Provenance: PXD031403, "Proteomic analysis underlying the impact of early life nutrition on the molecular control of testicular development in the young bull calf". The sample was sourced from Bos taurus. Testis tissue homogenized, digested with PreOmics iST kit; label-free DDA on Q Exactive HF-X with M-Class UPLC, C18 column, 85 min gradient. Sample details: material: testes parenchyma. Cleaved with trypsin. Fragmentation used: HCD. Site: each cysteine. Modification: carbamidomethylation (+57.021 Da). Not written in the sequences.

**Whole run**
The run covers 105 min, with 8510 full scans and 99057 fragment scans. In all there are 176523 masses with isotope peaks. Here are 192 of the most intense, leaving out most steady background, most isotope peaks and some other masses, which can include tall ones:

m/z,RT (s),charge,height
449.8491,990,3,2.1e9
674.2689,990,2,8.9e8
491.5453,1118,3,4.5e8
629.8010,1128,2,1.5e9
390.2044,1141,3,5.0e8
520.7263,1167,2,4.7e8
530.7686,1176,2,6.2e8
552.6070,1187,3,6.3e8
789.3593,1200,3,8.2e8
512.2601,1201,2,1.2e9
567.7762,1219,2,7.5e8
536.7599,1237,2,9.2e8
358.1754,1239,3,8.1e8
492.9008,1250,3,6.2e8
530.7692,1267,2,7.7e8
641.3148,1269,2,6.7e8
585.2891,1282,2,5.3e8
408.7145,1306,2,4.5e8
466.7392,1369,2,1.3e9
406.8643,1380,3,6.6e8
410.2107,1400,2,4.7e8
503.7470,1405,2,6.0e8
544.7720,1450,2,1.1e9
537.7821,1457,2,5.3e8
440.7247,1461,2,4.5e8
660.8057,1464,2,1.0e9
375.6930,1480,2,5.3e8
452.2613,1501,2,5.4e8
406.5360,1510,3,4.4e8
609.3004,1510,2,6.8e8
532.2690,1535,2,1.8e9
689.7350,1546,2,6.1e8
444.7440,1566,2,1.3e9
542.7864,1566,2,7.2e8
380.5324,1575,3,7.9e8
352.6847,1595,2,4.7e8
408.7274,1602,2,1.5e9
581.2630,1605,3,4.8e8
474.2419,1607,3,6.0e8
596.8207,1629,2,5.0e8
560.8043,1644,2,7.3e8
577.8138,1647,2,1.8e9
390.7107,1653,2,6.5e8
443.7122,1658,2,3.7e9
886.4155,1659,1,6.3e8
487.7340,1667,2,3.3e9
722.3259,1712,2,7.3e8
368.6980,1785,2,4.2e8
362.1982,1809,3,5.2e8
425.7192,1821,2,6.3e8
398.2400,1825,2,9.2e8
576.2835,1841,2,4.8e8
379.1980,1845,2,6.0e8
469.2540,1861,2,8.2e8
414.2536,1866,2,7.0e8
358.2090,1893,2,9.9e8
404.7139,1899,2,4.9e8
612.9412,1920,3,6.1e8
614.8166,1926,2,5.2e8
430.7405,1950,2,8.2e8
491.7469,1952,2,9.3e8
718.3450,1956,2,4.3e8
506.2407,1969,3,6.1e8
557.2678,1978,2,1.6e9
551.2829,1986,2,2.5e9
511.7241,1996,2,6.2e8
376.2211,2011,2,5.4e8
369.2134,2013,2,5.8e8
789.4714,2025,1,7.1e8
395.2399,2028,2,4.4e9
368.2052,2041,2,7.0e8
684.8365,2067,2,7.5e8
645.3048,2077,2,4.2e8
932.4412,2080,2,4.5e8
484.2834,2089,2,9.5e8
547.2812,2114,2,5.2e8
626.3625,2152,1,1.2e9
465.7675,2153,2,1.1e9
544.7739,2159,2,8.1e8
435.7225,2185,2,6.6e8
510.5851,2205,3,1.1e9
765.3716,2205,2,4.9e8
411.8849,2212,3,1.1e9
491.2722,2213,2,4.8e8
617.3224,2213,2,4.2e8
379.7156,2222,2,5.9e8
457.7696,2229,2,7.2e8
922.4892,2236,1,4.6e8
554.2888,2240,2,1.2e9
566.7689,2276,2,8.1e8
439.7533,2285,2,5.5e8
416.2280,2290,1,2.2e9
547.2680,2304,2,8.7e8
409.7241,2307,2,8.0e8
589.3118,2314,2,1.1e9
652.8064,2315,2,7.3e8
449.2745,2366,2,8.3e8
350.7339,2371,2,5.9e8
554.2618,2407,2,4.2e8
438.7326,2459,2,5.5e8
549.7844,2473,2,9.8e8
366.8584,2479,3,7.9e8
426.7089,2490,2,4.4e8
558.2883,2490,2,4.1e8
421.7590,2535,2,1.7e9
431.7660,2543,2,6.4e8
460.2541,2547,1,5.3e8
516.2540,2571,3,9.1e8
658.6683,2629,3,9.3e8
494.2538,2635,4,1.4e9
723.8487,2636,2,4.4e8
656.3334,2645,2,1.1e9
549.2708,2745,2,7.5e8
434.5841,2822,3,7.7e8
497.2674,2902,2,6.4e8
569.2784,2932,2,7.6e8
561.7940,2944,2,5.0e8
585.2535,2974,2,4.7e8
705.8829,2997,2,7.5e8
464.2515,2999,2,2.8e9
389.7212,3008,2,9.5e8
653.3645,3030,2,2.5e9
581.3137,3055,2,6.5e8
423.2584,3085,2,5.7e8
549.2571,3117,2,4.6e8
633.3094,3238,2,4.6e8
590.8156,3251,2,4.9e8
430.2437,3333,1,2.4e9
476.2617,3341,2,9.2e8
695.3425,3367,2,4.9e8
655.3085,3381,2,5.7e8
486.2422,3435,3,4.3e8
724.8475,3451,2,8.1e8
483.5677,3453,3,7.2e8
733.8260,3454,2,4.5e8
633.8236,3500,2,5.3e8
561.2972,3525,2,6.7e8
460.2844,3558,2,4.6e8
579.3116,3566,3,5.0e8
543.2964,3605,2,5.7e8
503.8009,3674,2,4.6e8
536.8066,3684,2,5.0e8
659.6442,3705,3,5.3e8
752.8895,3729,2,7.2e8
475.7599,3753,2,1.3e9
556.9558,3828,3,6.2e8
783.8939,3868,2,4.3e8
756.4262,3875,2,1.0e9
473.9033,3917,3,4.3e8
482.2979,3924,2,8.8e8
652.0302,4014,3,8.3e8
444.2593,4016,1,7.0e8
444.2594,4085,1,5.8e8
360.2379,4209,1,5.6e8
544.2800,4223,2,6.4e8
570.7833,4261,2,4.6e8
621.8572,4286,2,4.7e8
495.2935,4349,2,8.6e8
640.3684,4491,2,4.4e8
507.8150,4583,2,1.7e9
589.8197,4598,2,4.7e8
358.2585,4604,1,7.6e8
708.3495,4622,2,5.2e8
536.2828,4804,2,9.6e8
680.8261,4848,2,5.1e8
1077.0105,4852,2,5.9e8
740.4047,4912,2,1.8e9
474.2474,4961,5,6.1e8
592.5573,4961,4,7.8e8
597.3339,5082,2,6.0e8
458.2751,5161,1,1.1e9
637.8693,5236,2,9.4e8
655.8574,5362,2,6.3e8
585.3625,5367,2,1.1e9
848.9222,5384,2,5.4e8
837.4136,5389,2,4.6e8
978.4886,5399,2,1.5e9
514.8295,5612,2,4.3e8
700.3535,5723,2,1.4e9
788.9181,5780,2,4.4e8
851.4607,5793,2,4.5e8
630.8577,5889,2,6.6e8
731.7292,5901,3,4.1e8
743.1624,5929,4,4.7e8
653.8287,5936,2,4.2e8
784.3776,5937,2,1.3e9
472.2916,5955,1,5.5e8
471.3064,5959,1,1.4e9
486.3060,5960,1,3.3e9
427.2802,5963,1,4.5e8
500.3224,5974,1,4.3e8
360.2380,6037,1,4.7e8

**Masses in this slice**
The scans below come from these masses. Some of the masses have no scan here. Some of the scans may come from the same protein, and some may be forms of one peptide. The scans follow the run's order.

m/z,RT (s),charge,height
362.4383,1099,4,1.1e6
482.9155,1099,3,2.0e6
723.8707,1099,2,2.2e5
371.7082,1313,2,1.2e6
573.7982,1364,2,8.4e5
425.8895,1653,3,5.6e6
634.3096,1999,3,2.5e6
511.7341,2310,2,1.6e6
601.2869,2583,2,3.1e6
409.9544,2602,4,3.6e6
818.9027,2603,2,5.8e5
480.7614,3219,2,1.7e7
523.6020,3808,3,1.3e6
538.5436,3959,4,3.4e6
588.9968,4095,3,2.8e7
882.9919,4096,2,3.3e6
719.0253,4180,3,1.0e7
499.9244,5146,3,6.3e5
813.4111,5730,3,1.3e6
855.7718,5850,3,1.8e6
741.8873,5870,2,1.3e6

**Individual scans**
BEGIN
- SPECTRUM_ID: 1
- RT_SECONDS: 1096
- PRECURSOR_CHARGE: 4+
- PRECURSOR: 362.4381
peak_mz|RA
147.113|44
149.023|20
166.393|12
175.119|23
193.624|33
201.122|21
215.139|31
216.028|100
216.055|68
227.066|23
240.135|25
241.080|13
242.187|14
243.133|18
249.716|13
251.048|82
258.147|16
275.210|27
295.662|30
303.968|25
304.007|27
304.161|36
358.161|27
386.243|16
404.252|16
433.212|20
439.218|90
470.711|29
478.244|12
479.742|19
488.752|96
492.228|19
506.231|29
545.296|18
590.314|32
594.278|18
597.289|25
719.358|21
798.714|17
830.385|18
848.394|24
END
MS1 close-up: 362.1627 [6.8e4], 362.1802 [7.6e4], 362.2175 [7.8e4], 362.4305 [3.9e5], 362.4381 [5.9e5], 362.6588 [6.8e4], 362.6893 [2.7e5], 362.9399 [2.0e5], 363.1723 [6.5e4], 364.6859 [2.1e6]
Peptide: IEDIKEEGEEKK
Confidence in the match: 0.99
Source protein: High mobility group nucleosome binding domain 5 (HMGN5, A0A3Q1LWS9)
Peak assignments:
- 147.11: y1
- 193.62: y3-H2O++
- 215.14: a2
- 243.13: b2
- 258.15: y4-H2O++
- 275.21: y2
- 295.66: y5++
- 358.16: b3
- 386.24: y3-H2O
- 404.25: y3
- 479.74: y8-H2O++
- 488.75: y8++
- 545.30: y9++
- 590.31: y5
- 719.36: y6
- 830.39: y7-H2O
- 848.39: y7

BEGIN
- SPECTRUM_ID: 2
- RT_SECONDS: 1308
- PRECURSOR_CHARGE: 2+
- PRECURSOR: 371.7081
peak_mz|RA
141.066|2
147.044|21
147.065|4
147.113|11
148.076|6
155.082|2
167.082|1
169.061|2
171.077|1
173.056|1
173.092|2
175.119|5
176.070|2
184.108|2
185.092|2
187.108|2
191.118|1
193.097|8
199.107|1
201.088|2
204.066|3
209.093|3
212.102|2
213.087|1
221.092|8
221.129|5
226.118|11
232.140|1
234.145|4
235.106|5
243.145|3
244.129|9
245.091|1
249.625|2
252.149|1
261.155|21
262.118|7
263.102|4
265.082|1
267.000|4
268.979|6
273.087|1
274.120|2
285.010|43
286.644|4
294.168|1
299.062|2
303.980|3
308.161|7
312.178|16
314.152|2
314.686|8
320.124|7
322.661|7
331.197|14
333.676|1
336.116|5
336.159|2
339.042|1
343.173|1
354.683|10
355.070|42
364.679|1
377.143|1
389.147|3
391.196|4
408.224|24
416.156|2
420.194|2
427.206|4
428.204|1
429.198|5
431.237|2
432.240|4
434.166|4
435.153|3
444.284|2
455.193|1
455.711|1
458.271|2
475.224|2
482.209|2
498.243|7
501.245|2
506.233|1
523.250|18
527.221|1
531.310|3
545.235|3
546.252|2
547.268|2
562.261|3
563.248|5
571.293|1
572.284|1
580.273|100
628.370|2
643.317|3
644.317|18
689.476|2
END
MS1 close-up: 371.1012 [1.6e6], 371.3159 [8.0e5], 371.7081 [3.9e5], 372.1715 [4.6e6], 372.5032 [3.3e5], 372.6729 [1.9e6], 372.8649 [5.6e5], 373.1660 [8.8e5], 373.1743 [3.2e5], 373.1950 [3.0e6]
Peptide: NPSLPSK
Confidence in the match: 0.90
Source protein: Epidermal growth factor receptor substrate 15-like 1 (EPS15L1, A0A3Q1MMI6)
Peak assignments:
- 147.11: y1
- 184.11: a2
- 212.10: b2
- 234.15: y2
- 314.69: y6++
- 331.20: y3
- 444.28: y4
- 531.31: y5
- 628.37: y6

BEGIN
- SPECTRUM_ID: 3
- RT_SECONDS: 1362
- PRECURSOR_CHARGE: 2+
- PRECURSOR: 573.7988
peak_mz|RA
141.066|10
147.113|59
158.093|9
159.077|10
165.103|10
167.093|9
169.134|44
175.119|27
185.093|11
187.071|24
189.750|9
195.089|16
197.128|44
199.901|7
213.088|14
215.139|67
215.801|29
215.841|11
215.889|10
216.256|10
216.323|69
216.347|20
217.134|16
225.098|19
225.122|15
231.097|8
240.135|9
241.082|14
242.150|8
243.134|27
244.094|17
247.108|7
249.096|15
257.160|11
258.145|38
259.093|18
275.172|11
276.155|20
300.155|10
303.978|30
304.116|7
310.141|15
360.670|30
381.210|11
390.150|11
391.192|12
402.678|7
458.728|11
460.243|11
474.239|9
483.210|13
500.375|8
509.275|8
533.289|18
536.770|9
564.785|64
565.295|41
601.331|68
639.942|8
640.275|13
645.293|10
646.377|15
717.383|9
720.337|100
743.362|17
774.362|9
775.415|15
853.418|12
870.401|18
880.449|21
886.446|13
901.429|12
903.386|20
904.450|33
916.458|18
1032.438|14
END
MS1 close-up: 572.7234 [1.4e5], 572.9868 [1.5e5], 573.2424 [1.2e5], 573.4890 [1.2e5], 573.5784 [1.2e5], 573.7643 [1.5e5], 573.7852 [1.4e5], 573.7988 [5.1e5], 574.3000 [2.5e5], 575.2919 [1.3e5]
Peptide: EIEEIKEEK
Confidence in the match: 0.99
Source protein: High mobility group nucleosome binding domain 5 (HMGN5, A0A3Q1LWS9)
Peak assignments:
- 147.11: y1
- 215.14: a2
- 225.12: b2-H2O
- 243.13: b2
- 258.15: y2-H2O
- 276.16: y2
- 483.21: b4-H2O
- 509.28: y8++
- 533.29: y4
- 564.79: prec-H2O++
- 646.38: y5
- 775.42: y6
- 853.42: b7-H2O
- 886.45: y7-H2O
- 904.45: y7

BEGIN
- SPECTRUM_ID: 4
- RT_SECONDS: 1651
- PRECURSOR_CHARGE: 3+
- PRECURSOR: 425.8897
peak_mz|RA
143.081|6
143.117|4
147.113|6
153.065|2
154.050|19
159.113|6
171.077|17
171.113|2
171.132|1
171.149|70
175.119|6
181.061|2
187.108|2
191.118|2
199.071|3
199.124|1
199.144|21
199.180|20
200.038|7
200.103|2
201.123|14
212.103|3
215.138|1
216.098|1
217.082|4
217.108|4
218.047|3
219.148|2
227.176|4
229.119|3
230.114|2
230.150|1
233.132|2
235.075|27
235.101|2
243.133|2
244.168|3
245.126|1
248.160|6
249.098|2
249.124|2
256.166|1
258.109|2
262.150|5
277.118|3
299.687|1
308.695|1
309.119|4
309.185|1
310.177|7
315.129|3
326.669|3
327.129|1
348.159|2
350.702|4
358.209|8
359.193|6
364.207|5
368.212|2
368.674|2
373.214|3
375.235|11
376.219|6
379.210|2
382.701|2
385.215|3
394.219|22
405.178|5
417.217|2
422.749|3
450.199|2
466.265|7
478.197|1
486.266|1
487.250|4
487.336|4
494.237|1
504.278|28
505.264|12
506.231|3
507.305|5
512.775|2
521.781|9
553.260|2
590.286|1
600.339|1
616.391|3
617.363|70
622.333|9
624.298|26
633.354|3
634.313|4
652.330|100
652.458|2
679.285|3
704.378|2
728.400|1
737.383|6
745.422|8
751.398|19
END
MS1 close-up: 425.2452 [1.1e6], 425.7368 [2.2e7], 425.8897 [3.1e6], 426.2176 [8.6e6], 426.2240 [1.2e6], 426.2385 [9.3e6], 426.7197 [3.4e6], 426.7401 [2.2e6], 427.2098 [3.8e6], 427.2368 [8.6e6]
Peptide: ESQSVEEALRK
Confidence in the match: 0.90
Source protein: GMP synthase [glutamine-hydrolyzing] (GMPS, A0A3Q1LUN6)
Peak assignments:
- 147.11: y1
- 199.07: b2-H2O
- 217.08: b2
- 299.69: y5-H2O++
- 308.70: y5++
- 327.13: b3-H2O
- 364.21: y6-H2O++
- 373.21: y6++
- 422.75: y7++
- 466.27: y8++
- 487.34: y4
- 521.78: y9-NH3++
- 728.40: y6-NH3
- 745.42: y6

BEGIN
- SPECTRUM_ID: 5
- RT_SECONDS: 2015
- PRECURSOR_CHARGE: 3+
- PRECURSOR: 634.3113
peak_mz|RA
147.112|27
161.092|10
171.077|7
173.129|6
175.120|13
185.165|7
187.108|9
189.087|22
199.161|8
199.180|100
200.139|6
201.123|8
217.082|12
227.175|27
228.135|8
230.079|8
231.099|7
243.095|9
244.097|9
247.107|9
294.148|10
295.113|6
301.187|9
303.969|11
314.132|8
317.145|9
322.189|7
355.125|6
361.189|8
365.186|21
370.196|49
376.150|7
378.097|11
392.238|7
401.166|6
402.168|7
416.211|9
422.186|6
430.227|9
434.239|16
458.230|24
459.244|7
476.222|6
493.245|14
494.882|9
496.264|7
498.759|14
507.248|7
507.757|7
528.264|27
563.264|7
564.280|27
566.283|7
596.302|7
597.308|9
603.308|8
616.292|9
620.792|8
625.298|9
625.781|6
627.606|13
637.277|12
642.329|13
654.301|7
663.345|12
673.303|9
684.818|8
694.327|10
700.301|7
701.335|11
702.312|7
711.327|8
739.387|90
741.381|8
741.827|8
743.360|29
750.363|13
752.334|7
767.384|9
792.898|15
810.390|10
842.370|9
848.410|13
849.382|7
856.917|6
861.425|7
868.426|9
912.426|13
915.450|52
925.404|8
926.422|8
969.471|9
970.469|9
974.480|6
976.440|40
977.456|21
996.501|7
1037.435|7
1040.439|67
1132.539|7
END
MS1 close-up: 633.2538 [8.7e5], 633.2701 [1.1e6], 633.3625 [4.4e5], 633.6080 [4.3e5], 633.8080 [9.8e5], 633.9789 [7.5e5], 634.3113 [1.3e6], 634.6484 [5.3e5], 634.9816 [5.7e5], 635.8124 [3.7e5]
Peptide: TSQVVEQDVPEEADRAK
Confidence in the match: 0.90
Source protein: Zinc fingers and homeoboxes protein 2 (ZHX2, F1MTC3)
Peak assignments:
- 147.11: y1
- 161.09: a2
- 171.08: b2-H2O
- 189.09: b2
- 200.14: y2-H2O
- 201.12: y2-NH3
- 317.15: b3
- 416.21: b4
- 458.23: y8++
- 498.76: y9-H2O++
- 507.76: y9++
- 620.79: y11-NH3++
- 684.82: y12-H2O++
- 743.36: y13++
- 792.90: y14++
- 848.41: y15-NH3++
- 856.92: y15++
- 915.45: y8
- 996.50: y9-H2O
Probable second peptide in the scan: QHM(ox)QLLYTEPGATHTR/3 at m/z 633.65, with y1 175.12, y6 642.33, b5 654.30, y7 739.39, b6 767.38, y8 868.43, y9 969.47, y10 1132.54

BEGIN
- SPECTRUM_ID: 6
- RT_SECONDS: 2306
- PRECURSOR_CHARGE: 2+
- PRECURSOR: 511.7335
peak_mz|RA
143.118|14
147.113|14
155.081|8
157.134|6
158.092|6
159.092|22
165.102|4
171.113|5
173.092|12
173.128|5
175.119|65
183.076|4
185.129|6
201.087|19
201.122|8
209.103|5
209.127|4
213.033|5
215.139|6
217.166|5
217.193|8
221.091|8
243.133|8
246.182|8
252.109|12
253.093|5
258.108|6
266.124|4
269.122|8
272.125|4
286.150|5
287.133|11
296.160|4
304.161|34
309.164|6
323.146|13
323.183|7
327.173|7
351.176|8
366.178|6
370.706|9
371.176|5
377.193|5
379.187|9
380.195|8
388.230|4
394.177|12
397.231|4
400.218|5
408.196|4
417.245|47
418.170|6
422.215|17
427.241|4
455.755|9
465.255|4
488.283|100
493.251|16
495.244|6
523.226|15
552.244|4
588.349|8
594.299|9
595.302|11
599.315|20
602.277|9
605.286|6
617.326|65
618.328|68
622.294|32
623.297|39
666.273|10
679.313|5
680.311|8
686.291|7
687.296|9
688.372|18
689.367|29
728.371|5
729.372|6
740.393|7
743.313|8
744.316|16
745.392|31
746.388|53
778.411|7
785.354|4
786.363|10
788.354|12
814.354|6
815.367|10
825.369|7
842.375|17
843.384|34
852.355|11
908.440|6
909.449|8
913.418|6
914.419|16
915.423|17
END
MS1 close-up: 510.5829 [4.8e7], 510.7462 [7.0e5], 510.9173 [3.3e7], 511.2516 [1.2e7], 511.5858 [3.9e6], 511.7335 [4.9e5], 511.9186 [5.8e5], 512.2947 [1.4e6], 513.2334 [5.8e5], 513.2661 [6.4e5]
Peptide: GLWNEEM(ox)K
Confidence in the match: 0.90
Source protein: Ribonucleoside-diphosphate reductase (RRM1, F1MSF1)
Peak assignments:
- 143.12: a2
- 147.11: y1
- 159.09: Imm-W
- 171.11: b2
- 418.17: y6-NH3++
- 602.28: y5-CH4SO
- 666.27: y5
- 788.35: y6-CH4SO
- 852.36: y6
Probable second peptide in the scan: VGGHAAEYGAEALER/3 at m/z 510.58, with y1 175.12, y2 304.16, b4 351.18, y3 417.25, b5 422.22, y4 488.28, b6 493.25, y5 617.33, b7 622.29, b8 785.35, b9 842.38, b10 913.42

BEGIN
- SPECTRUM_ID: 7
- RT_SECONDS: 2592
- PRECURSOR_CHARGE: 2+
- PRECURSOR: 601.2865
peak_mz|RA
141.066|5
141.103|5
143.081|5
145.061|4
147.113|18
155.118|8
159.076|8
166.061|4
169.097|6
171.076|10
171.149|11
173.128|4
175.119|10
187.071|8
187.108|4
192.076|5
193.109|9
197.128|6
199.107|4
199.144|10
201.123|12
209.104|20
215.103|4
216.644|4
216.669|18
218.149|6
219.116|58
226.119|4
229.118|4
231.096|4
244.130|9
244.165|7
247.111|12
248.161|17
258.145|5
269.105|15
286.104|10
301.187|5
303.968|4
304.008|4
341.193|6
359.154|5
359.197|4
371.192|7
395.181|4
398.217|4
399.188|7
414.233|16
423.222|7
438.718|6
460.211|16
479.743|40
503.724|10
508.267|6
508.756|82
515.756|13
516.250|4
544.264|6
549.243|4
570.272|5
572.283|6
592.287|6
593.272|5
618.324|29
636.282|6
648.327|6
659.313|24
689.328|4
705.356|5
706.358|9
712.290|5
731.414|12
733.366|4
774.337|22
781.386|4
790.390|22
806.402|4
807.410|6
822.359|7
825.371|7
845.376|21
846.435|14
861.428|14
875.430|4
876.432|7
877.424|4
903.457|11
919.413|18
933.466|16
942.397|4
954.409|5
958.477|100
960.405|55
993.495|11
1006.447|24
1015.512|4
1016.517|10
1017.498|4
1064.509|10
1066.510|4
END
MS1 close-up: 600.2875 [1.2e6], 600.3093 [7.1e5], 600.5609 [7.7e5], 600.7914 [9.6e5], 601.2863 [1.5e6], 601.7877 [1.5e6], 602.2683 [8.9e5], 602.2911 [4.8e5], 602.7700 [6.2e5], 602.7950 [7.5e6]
Peptide: HMQEWLETK
Confidence in the match: 0.90
Source protein: Acylphosphatase-1 (ACYP1, P41500)
Peak assignments:
- 147.11: y1
- 248.16: y2
- 269.11: b2
- 592.29: prec-H2O++
- 712.29: b5
- 825.37: b6
- 933.47: y7
- 954.41: b7
- 1064.51: y8
Probable second peptide in the scan: SGVDADSSYFR/2 at m/z 602.27, with b2 145.06, y1 175.12, b3 244.13, b4 359.15, y4 572.28, y5 659.31, y6 774.34, y7 845.38, y8 960.41

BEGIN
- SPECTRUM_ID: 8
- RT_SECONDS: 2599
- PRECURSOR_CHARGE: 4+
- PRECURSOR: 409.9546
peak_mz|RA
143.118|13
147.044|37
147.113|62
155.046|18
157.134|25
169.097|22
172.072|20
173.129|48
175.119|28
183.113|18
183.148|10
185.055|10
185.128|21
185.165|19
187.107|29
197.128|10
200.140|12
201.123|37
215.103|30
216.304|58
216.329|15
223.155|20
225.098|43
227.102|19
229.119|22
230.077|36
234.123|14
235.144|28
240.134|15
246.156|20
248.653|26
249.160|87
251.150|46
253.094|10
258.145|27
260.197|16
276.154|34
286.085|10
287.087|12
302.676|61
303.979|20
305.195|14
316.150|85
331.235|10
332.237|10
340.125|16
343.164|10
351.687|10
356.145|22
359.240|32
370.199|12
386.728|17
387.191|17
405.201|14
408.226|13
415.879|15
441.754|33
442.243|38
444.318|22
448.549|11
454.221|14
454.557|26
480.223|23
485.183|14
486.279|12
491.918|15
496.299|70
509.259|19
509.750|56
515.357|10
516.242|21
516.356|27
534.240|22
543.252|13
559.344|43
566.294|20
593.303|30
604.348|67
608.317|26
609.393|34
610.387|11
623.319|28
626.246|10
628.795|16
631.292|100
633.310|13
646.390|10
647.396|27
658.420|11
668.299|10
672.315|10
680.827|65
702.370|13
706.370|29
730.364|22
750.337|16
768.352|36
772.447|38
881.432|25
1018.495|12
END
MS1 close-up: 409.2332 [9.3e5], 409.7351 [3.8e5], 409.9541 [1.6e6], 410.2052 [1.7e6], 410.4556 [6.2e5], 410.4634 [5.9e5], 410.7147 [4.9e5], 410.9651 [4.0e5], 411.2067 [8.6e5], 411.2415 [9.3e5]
Peptide: YLDNIHLHPEEEK
Confidence in the match: 0.99
Source protein: UBX domain-containing protein 6 (UBXN6, Q2KIJ6)
Peak assignments:
- 147.11: y1
- 249.16: a2
- 258.15: y2-H2O
- 276.15: y2
- 316.15: y5++
- 343.16: internal-LDN
- 356.15: internal-PEE
- 387.19: y3-H2O
- 405.20: y3
- 415.88: y10+++
- 454.22: y11+++
- 454.56: b11+++
- 480.22: internal-DNIH
- 491.92: y12+++
- 509.75: y8++
- 534.24: y4
- 566.29: y9++
- 623.32: y10++
- 631.29: y5
- 680.83: y11++
- 750.34: y6-H2O
- 768.35: y6
- 881.43: y7
- 1018.50: y8
Probable second peptide in the scan: LSHDGTGAQYLHLAR/4 at m/z 410.46, with y1 175.12, b2 201.12, y2 246.16, y3 359.24, y4 496.30, b7 668.30, y6 772.45

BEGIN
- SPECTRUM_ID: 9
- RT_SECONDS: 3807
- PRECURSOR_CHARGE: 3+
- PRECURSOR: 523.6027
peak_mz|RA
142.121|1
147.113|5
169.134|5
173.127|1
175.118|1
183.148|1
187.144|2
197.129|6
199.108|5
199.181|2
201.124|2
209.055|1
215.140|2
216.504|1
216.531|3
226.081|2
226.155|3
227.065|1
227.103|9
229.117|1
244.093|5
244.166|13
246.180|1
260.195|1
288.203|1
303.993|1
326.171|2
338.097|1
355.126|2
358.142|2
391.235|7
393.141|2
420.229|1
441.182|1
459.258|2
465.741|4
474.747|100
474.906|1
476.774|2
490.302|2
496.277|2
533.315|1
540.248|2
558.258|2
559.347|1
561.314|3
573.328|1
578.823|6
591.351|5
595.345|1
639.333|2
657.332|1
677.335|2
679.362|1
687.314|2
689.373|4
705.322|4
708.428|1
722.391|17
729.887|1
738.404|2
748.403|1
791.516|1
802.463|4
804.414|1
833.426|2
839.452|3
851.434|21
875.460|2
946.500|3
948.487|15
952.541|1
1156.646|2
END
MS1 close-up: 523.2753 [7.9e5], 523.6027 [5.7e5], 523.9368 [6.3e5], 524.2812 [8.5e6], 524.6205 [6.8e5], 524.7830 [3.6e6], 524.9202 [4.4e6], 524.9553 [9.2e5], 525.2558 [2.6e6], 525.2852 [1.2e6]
Peptide: ENEMLITVAHFHK
Confidence in the match: 0.90
Source protein: Ubiquitin carboxyl-terminal hydrolase 7 (USP7, A0AAA9RSD8)
Peak assignments:
- 147.11: y1
- 226.08: b2-H2O
- 227.07: b2-NH3
- 244.09: b2
- 355.13: b3-H2O
- 420.23: y7++
- 476.77: y8++
- 533.32: y9++
- 639.33: y5
- 738.40: y6
- 839.45: y7
- 952.54: y8
Probable second peptide in the scan: VPEMTVFPK/2 at m/z 524.28, with b2 197.13, y2 244.17, b3 326.17, y3 391.24, y4 490.30, b5 558.26, y5 591.35, b6 657.33, y6 722.39, y7 851.43, y8 948.49

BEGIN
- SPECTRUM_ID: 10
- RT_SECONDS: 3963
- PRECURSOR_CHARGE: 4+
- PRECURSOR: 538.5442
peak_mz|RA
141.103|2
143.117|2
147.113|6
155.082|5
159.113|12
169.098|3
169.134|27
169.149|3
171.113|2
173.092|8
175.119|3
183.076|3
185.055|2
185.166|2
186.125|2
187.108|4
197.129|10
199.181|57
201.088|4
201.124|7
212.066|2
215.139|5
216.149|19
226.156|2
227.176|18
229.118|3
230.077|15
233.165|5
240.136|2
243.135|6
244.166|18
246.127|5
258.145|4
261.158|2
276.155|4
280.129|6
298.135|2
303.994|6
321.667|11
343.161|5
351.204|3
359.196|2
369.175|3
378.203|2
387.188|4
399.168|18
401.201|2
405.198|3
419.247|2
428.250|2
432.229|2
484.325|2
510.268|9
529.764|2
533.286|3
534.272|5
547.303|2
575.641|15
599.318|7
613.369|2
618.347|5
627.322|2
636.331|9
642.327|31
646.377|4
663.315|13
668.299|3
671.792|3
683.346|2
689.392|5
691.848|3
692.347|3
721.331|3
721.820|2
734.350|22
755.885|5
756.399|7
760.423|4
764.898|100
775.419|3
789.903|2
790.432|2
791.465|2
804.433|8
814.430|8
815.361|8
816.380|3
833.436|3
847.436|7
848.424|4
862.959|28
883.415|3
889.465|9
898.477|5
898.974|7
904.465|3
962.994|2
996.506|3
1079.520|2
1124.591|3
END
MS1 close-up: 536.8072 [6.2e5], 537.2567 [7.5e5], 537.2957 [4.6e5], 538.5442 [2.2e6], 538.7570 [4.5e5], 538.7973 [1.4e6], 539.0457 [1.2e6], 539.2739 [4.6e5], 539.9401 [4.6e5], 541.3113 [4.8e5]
Relative to scan 3, this peptide measures about 1004.56 Da heavier. The peaks in common include scan 3's y1, y2, y4, y5, y6 and y7.
Peptide: IIEAPVPEREIEEIKEEK
Confidence in the match: 0.99
Source protein: High mobility group nucleosome binding domain 5 (HMGN5, A0A3Q1LWS9)
Peak assignments:
- 141.10: internal-AP-CO
- 147.11: y1
- 169.10: internal-AP
- 169.13: internal-PV-CO
- 173.09: internal-EA-CO
- 183.08: internal-EA-H2O
- 197.13: internal-PV
- 199.18: a2
- 201.09: internal-EA
- 215.14: internal-IE-CO
- 227.18: b2
- 243.14: internal-IE
- 258.15: y2-H2O
- 276.16: y2
- 387.19: y3-H2O
- 405.20: y3
- 510.27: y12+++
- 533.29: y4
- 575.64: y14+++
- 599.32: y15+++
- 642.33: y16+++
- 646.38: y5
- 755.89: y12-H2O++
- 764.90: y12++
- 775.42: y6
- 814.43: y13++
- 862.96: y14++
- 889.47: y15-H2O++
- 898.48: y15++
- 898.97: y15++ 13C
- 904.47: y7
- 962.99: y16++
Probable second peptide in the scan: DNLAEDIMR/2 at m/z 538.76, with y1 175.12, b2 230.08, b3 343.16, y3 419.25, y4 534.27, y5 663.32, y6 734.35, y7 847.44

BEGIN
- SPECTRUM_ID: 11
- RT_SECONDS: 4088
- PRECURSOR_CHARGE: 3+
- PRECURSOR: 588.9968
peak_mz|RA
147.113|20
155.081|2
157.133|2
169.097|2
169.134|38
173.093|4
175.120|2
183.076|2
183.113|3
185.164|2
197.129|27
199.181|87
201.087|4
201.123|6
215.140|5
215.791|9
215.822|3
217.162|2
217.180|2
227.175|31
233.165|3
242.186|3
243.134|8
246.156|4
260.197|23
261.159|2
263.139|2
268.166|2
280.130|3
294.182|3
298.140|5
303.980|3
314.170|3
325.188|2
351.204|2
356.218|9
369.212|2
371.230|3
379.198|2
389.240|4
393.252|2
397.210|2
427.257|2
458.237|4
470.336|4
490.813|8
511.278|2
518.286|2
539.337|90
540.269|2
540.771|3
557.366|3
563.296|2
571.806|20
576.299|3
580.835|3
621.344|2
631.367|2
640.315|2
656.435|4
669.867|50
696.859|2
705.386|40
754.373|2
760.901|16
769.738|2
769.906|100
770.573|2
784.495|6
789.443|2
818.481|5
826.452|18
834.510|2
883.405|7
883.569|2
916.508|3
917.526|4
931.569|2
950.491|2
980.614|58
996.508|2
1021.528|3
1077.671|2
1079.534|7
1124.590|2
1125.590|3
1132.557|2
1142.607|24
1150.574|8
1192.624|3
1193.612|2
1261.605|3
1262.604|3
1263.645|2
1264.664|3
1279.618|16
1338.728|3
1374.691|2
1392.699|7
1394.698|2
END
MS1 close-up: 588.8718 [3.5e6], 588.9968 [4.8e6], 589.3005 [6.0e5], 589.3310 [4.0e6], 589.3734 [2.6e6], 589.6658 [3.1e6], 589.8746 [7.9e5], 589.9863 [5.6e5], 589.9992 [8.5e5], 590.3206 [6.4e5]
Against scan 10, the neutral mass is about 386.18 Da lighter. Recurring here: that scan's b2 and y1. Shifted by that mass, divided by the ion's charge: that scan's y5 to 260.20 (y2 here), y6 to 389.24 (y3 here), y7 to 518.29 (y4 here), y12++ to 571.81 (y9++ here), y13++ to 621.34 (y10++ here).
Peptide: IIEAPVPEREIEEIK
Confidence in the match: 0.99
Source protein: High mobility group nucleosome binding domain 5 (HMGN5, A0A3Q1LWS9)
Peak assignments:
- 147.11: y1
- 169.10: internal-AP
- 173.09: internal-EA-CO
- 183.08: internal-EA-H2O
- 199.18: a2
- 201.09: internal-EA
- 215.14: internal-IE-CO
- 227.18: b2
- 242.19: y2-H2O
- 243.13: internal-IE
- 260.20: y2
- 268.17: internal-APV
- 280.13: internal-EAP-H2O
- 298.14: internal-EAP
- 314.17: internal-IEA
- 356.22: b3
- 371.23: y3-H2O
- 389.24: y3
- 397.21: internal-EAPV
- 427.26: b4
- 518.29: y4
- 563.30: y9-NH3++
- 571.81: y9++
- 621.34: y10++
- 631.37: y5
- 669.87: y11++
- 705.39: y12++
- 754.37: internal-PEREIE
- 760.90: y13-H2O++
- 769.91: y13++
- 826.45: y14++
- 916.51: y7
- 1124.59: y9-H2O
- 1125.59: y9-NH3
- 1142.61: y9
- 1338.73: y11
Probable second peptide in the scan: VPPVQVSPLIK/2 at m/z 588.87, with b2 197.13, b3 294.18, b4 393.25, y4 470.34, y5 557.37, y6 656.44, y7 784.50, y9 980.61, y10 1077.67

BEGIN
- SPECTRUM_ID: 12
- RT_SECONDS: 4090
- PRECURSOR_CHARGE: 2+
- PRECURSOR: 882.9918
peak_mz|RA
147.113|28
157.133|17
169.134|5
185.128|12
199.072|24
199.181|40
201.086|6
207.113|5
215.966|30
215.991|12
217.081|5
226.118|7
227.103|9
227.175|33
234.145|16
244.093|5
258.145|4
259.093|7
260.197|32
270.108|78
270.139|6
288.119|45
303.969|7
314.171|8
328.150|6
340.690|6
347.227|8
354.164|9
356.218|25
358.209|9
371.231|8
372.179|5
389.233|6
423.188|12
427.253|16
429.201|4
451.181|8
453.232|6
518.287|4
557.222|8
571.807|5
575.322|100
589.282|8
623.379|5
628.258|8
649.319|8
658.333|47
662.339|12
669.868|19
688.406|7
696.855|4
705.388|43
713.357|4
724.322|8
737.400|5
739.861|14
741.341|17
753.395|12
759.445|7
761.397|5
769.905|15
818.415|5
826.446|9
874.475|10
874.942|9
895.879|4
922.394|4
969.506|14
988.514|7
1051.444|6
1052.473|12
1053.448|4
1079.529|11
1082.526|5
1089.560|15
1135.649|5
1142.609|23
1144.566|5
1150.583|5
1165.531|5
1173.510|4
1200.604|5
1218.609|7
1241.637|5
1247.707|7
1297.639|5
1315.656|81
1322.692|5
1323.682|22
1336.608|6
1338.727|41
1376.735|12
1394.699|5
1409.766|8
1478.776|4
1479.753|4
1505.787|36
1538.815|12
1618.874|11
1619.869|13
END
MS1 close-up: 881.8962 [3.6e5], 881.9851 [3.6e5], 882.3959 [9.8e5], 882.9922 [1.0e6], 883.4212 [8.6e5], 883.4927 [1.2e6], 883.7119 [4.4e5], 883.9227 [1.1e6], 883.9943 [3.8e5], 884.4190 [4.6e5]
The same neutral mass as scan 11, in a different charge state and at about the same time. Recurring here: that scan's y4, y9, y9++, y11, y11++, y12++, y13++ and y14++.
Peptide: IIEAPVPEREIEEIK
Confidence in the match: 0.99
Source protein: High mobility group nucleosome binding domain 5 (HMGN5, A0A3Q1LWS9)
Peak assignments:
- 147.11: y1
- 199.18: a2
- 227.18: b2
- 260.20: y2
- 314.17: internal-IEA
- 354.16: internal-EIE-H2O
- 356.22: b3
- 371.23: y3-H2O
- 372.18: internal-EIE
- 389.23: y3
- 427.25: b4
- 518.29: y4
- 571.81: y9++
- 623.38: b6
- 669.87: y11++
- 705.39: y12++
- 753.40: b13++
- 761.40: y13-NH3++
- 769.91: y13++
- 826.45: y14++
- 874.48: prec-NH3++
- 1142.61: y9
- 1247.71: b11
- 1338.73: y11
- 1376.74: b12
- 1409.77: y12
- 1505.79: b13
- 1538.82: y13
- 1618.87: b14
- 1619.87: b14 13C
Probable second peptide in the scan: DTAYPETNDAIPMISK/2 at m/z 883.42, with b2 217.08, y2 234.15, b3 288.12, y3 347.23, b4 451.18, y5 575.32, y6 688.41, y7 759.45, y9 988.51, y10 1089.56, y11 1218.61, y12 1315.66

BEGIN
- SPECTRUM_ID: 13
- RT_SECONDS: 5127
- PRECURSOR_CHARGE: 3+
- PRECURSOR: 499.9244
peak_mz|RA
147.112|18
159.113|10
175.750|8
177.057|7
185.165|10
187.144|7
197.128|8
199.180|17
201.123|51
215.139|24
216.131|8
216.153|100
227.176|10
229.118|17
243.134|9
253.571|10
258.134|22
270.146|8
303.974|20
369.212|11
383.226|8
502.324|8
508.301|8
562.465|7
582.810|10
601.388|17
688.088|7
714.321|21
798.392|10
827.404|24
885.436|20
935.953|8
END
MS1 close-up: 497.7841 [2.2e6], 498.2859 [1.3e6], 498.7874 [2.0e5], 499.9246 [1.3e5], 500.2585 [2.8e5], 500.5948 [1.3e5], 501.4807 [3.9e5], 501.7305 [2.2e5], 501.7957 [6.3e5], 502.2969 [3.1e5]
Peptide: no peptide assigned

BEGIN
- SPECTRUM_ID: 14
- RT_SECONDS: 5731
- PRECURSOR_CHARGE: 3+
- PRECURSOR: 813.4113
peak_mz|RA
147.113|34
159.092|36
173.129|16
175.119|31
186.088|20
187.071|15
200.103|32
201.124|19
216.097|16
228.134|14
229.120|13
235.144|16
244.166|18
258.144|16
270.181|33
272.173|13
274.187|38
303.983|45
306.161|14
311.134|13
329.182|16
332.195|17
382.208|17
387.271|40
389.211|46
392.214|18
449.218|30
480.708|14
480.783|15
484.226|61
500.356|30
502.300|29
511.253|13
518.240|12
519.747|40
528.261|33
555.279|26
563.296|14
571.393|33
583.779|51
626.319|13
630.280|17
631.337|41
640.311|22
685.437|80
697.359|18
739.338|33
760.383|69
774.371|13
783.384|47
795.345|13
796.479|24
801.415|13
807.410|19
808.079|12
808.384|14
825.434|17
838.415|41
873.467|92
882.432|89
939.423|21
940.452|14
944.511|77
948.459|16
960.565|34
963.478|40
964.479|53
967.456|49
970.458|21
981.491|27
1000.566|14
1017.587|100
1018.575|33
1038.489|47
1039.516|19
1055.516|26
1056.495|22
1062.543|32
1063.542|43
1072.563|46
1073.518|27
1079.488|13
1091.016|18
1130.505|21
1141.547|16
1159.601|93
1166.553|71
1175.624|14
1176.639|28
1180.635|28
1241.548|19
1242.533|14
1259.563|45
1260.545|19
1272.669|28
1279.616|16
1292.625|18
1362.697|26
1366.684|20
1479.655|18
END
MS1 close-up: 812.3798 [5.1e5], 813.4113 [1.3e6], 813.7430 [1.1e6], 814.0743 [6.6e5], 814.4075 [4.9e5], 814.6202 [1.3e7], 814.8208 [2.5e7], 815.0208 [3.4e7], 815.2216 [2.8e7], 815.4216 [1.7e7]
Peptide: VQAHSSEVEAQLSQALEELGGQK
Confidence in the match: 0.99
Source protein: Mitotic spindle assembly checkpoint protein MAD1 (MAD1L1, A0A3Q1MWV1)
Peak assignments:
- 147.11: y1
- 228.13: b2
- 258.14: y2-NH3
- 329.18: internal-QLS
- 332.20: y3
- 389.21: y4
- 484.23: b9++
- 502.30: y5
- 519.75: b10++
- 583.78: b11++
- 631.34: y6
- 640.31: b12++
- 739.34: b7
- 760.38: y7
- 774.37: b15-H2O++
- 783.38: b15++
- 807.41: prec-H2O+++
- 838.42: b8
- 873.47: y8
- 944.51: y9
- 967.46: b9
- 1038.49: b10
- 1055.52: y10-NH3
- 1072.56: y10
- 1073.52: b21-H2O++
- 1159.60: y11
- 1166.55: b11
- 1272.67: y12
- 1279.62: b12
- 1366.68: b13

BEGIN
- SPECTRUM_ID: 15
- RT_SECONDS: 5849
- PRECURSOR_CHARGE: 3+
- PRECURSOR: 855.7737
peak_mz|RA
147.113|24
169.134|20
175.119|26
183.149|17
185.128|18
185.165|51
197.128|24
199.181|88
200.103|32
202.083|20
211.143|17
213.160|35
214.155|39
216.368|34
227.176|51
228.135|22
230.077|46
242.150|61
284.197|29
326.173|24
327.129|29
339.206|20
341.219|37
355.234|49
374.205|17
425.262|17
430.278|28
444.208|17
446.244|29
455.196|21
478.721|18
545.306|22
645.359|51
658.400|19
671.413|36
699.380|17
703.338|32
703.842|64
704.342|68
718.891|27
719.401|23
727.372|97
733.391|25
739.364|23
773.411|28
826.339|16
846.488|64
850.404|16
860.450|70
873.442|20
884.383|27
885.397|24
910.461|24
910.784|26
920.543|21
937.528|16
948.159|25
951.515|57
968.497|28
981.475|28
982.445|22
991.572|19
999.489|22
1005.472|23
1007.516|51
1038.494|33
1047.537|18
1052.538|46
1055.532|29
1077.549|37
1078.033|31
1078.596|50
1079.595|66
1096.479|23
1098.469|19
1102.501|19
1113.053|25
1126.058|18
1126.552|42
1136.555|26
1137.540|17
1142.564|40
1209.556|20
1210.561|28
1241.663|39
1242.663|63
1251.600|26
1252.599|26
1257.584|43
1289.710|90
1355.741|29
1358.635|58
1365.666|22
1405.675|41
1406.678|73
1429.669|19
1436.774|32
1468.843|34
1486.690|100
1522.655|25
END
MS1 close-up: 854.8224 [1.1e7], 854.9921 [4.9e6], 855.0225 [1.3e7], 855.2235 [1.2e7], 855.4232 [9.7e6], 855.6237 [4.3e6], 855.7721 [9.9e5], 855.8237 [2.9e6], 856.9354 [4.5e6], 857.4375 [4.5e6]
Peptide: VLQAGVMDEWFPLQGGQGQVHLR
Confidence in the match: 0.90
Source protein: Extended synaptotagmin-1 (ESYT1, A0AAF6DMB5)
Peak assignments:
- 175.12: y1
- 185.17: a2
- 213.16: b2
- 341.22: b3
- 425.26: y3
- 645.36: y12++
- 699.38: b7
- 718.89: y13++
- 951.52: y9
- 999.49: y17++
- 1113.05: y20++
- 1289.71: y12
- 1436.77: y13

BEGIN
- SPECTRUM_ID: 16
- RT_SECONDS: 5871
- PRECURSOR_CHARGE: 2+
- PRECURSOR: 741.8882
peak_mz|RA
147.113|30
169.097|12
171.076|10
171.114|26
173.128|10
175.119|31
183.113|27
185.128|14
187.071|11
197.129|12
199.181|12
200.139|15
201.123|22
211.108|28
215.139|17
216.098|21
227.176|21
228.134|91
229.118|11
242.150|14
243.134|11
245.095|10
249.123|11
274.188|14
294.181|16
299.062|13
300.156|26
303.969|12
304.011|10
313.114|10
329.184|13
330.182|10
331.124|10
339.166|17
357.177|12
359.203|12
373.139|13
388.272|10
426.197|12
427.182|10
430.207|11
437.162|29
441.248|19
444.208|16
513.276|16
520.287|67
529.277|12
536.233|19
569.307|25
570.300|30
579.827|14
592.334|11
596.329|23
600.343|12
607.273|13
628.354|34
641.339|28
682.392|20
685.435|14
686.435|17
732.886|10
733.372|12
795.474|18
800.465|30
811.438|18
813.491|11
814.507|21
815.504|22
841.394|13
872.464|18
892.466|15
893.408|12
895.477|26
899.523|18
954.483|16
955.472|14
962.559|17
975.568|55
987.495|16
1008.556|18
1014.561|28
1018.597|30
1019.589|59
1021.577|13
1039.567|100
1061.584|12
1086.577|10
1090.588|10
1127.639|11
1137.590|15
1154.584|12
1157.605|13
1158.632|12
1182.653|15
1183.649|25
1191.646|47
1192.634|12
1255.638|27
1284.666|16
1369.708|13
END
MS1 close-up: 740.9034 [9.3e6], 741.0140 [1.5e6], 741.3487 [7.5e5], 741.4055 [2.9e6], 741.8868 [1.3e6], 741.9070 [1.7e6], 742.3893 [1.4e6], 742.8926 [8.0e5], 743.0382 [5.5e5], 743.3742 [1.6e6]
Peptide: LNTDPM(ox)LLQFFK
Confidence in the match: 0.99
Source protein: Ubiquitin carboxyl-terminal hydrolase 7 (USP7, A0AAA9RSD8)
Peak assignments:
- 147.11: y1
- 200.14: a2
- 211.11: b2-NH3
- 228.13: b2
- 294.18: y2
- 313.11: internal-NTD-H2O
- 329.18: b3
- 331.12: internal-NTD
- 426.20: b4-H2O
- 427.18: b4-NH3
- 441.25: y3
- 444.21: b4
- 520.29: y8++
- 569.31: y4
- 682.39: y5
- 732.89: prec-H2O++
- 733.37: prec-NH3++
- 795.47: y6
- 975.57: y8-CH4SO
- 1039.57: y8
- 1090.59: y9-CH4SO
- 1154.58: y9
- 1191.65: y10-CH4SO
- 1255.64: y10

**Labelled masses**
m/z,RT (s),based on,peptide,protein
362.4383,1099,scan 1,IEDIKEEGEEKK,HMGN5
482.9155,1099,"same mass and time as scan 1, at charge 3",IEDIKEEGEEKK,HMGN5
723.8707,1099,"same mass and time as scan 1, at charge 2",IEDIKEEGEEKK,HMGN5
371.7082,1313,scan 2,NPSLPSK,EPS15L1
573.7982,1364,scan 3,EIEEIKEEK,HMGN5
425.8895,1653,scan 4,ESQSVEEALRK,GMPS
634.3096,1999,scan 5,TSQVVEQDVPEEADRAK,ZHX2
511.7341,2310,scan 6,GLWNEEM(ox)K,RRM1
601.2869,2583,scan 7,HMQEWLETK,ACYP1
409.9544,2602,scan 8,YLDNIHLHPEEEK,UBXN6
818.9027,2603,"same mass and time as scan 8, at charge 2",YLDNIHLHPEEEK,UBXN6
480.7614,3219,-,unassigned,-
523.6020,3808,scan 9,ENEMLITVAHFHK,USP7
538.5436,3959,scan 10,IIEAPVPEREIEEIKEEK,HMGN5
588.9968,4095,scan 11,IIEAPVPEREIEEIK,HMGN5
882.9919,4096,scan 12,IIEAPVPEREIEEIK,HMGN5
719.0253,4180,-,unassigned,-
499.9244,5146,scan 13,unassigned,-
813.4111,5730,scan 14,VQAHSSEVEAQLSQALEELGGQK,MAD1L1
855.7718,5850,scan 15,VLQAGVMDEWFPLQGGQGQVHLR,ESYT1
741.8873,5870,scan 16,LNTDPM(ox)LLQFFK,USP7

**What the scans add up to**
- Scans 1, 3, 10, 11 and 12: 4 peptides of High mobility group nucleosome binding domain 5 (HMGN5, A0A3Q1LWS9). These scans cover residues 86-115 of its 299 residues.
- Scans 9 and 16: 2 peptides of Ubiquitin carboxyl-terminal hydrolase 7 (USP7, A0AAA9RSD8). These scans cover residues 878-889 and 1033-1045 of its 1150 residues.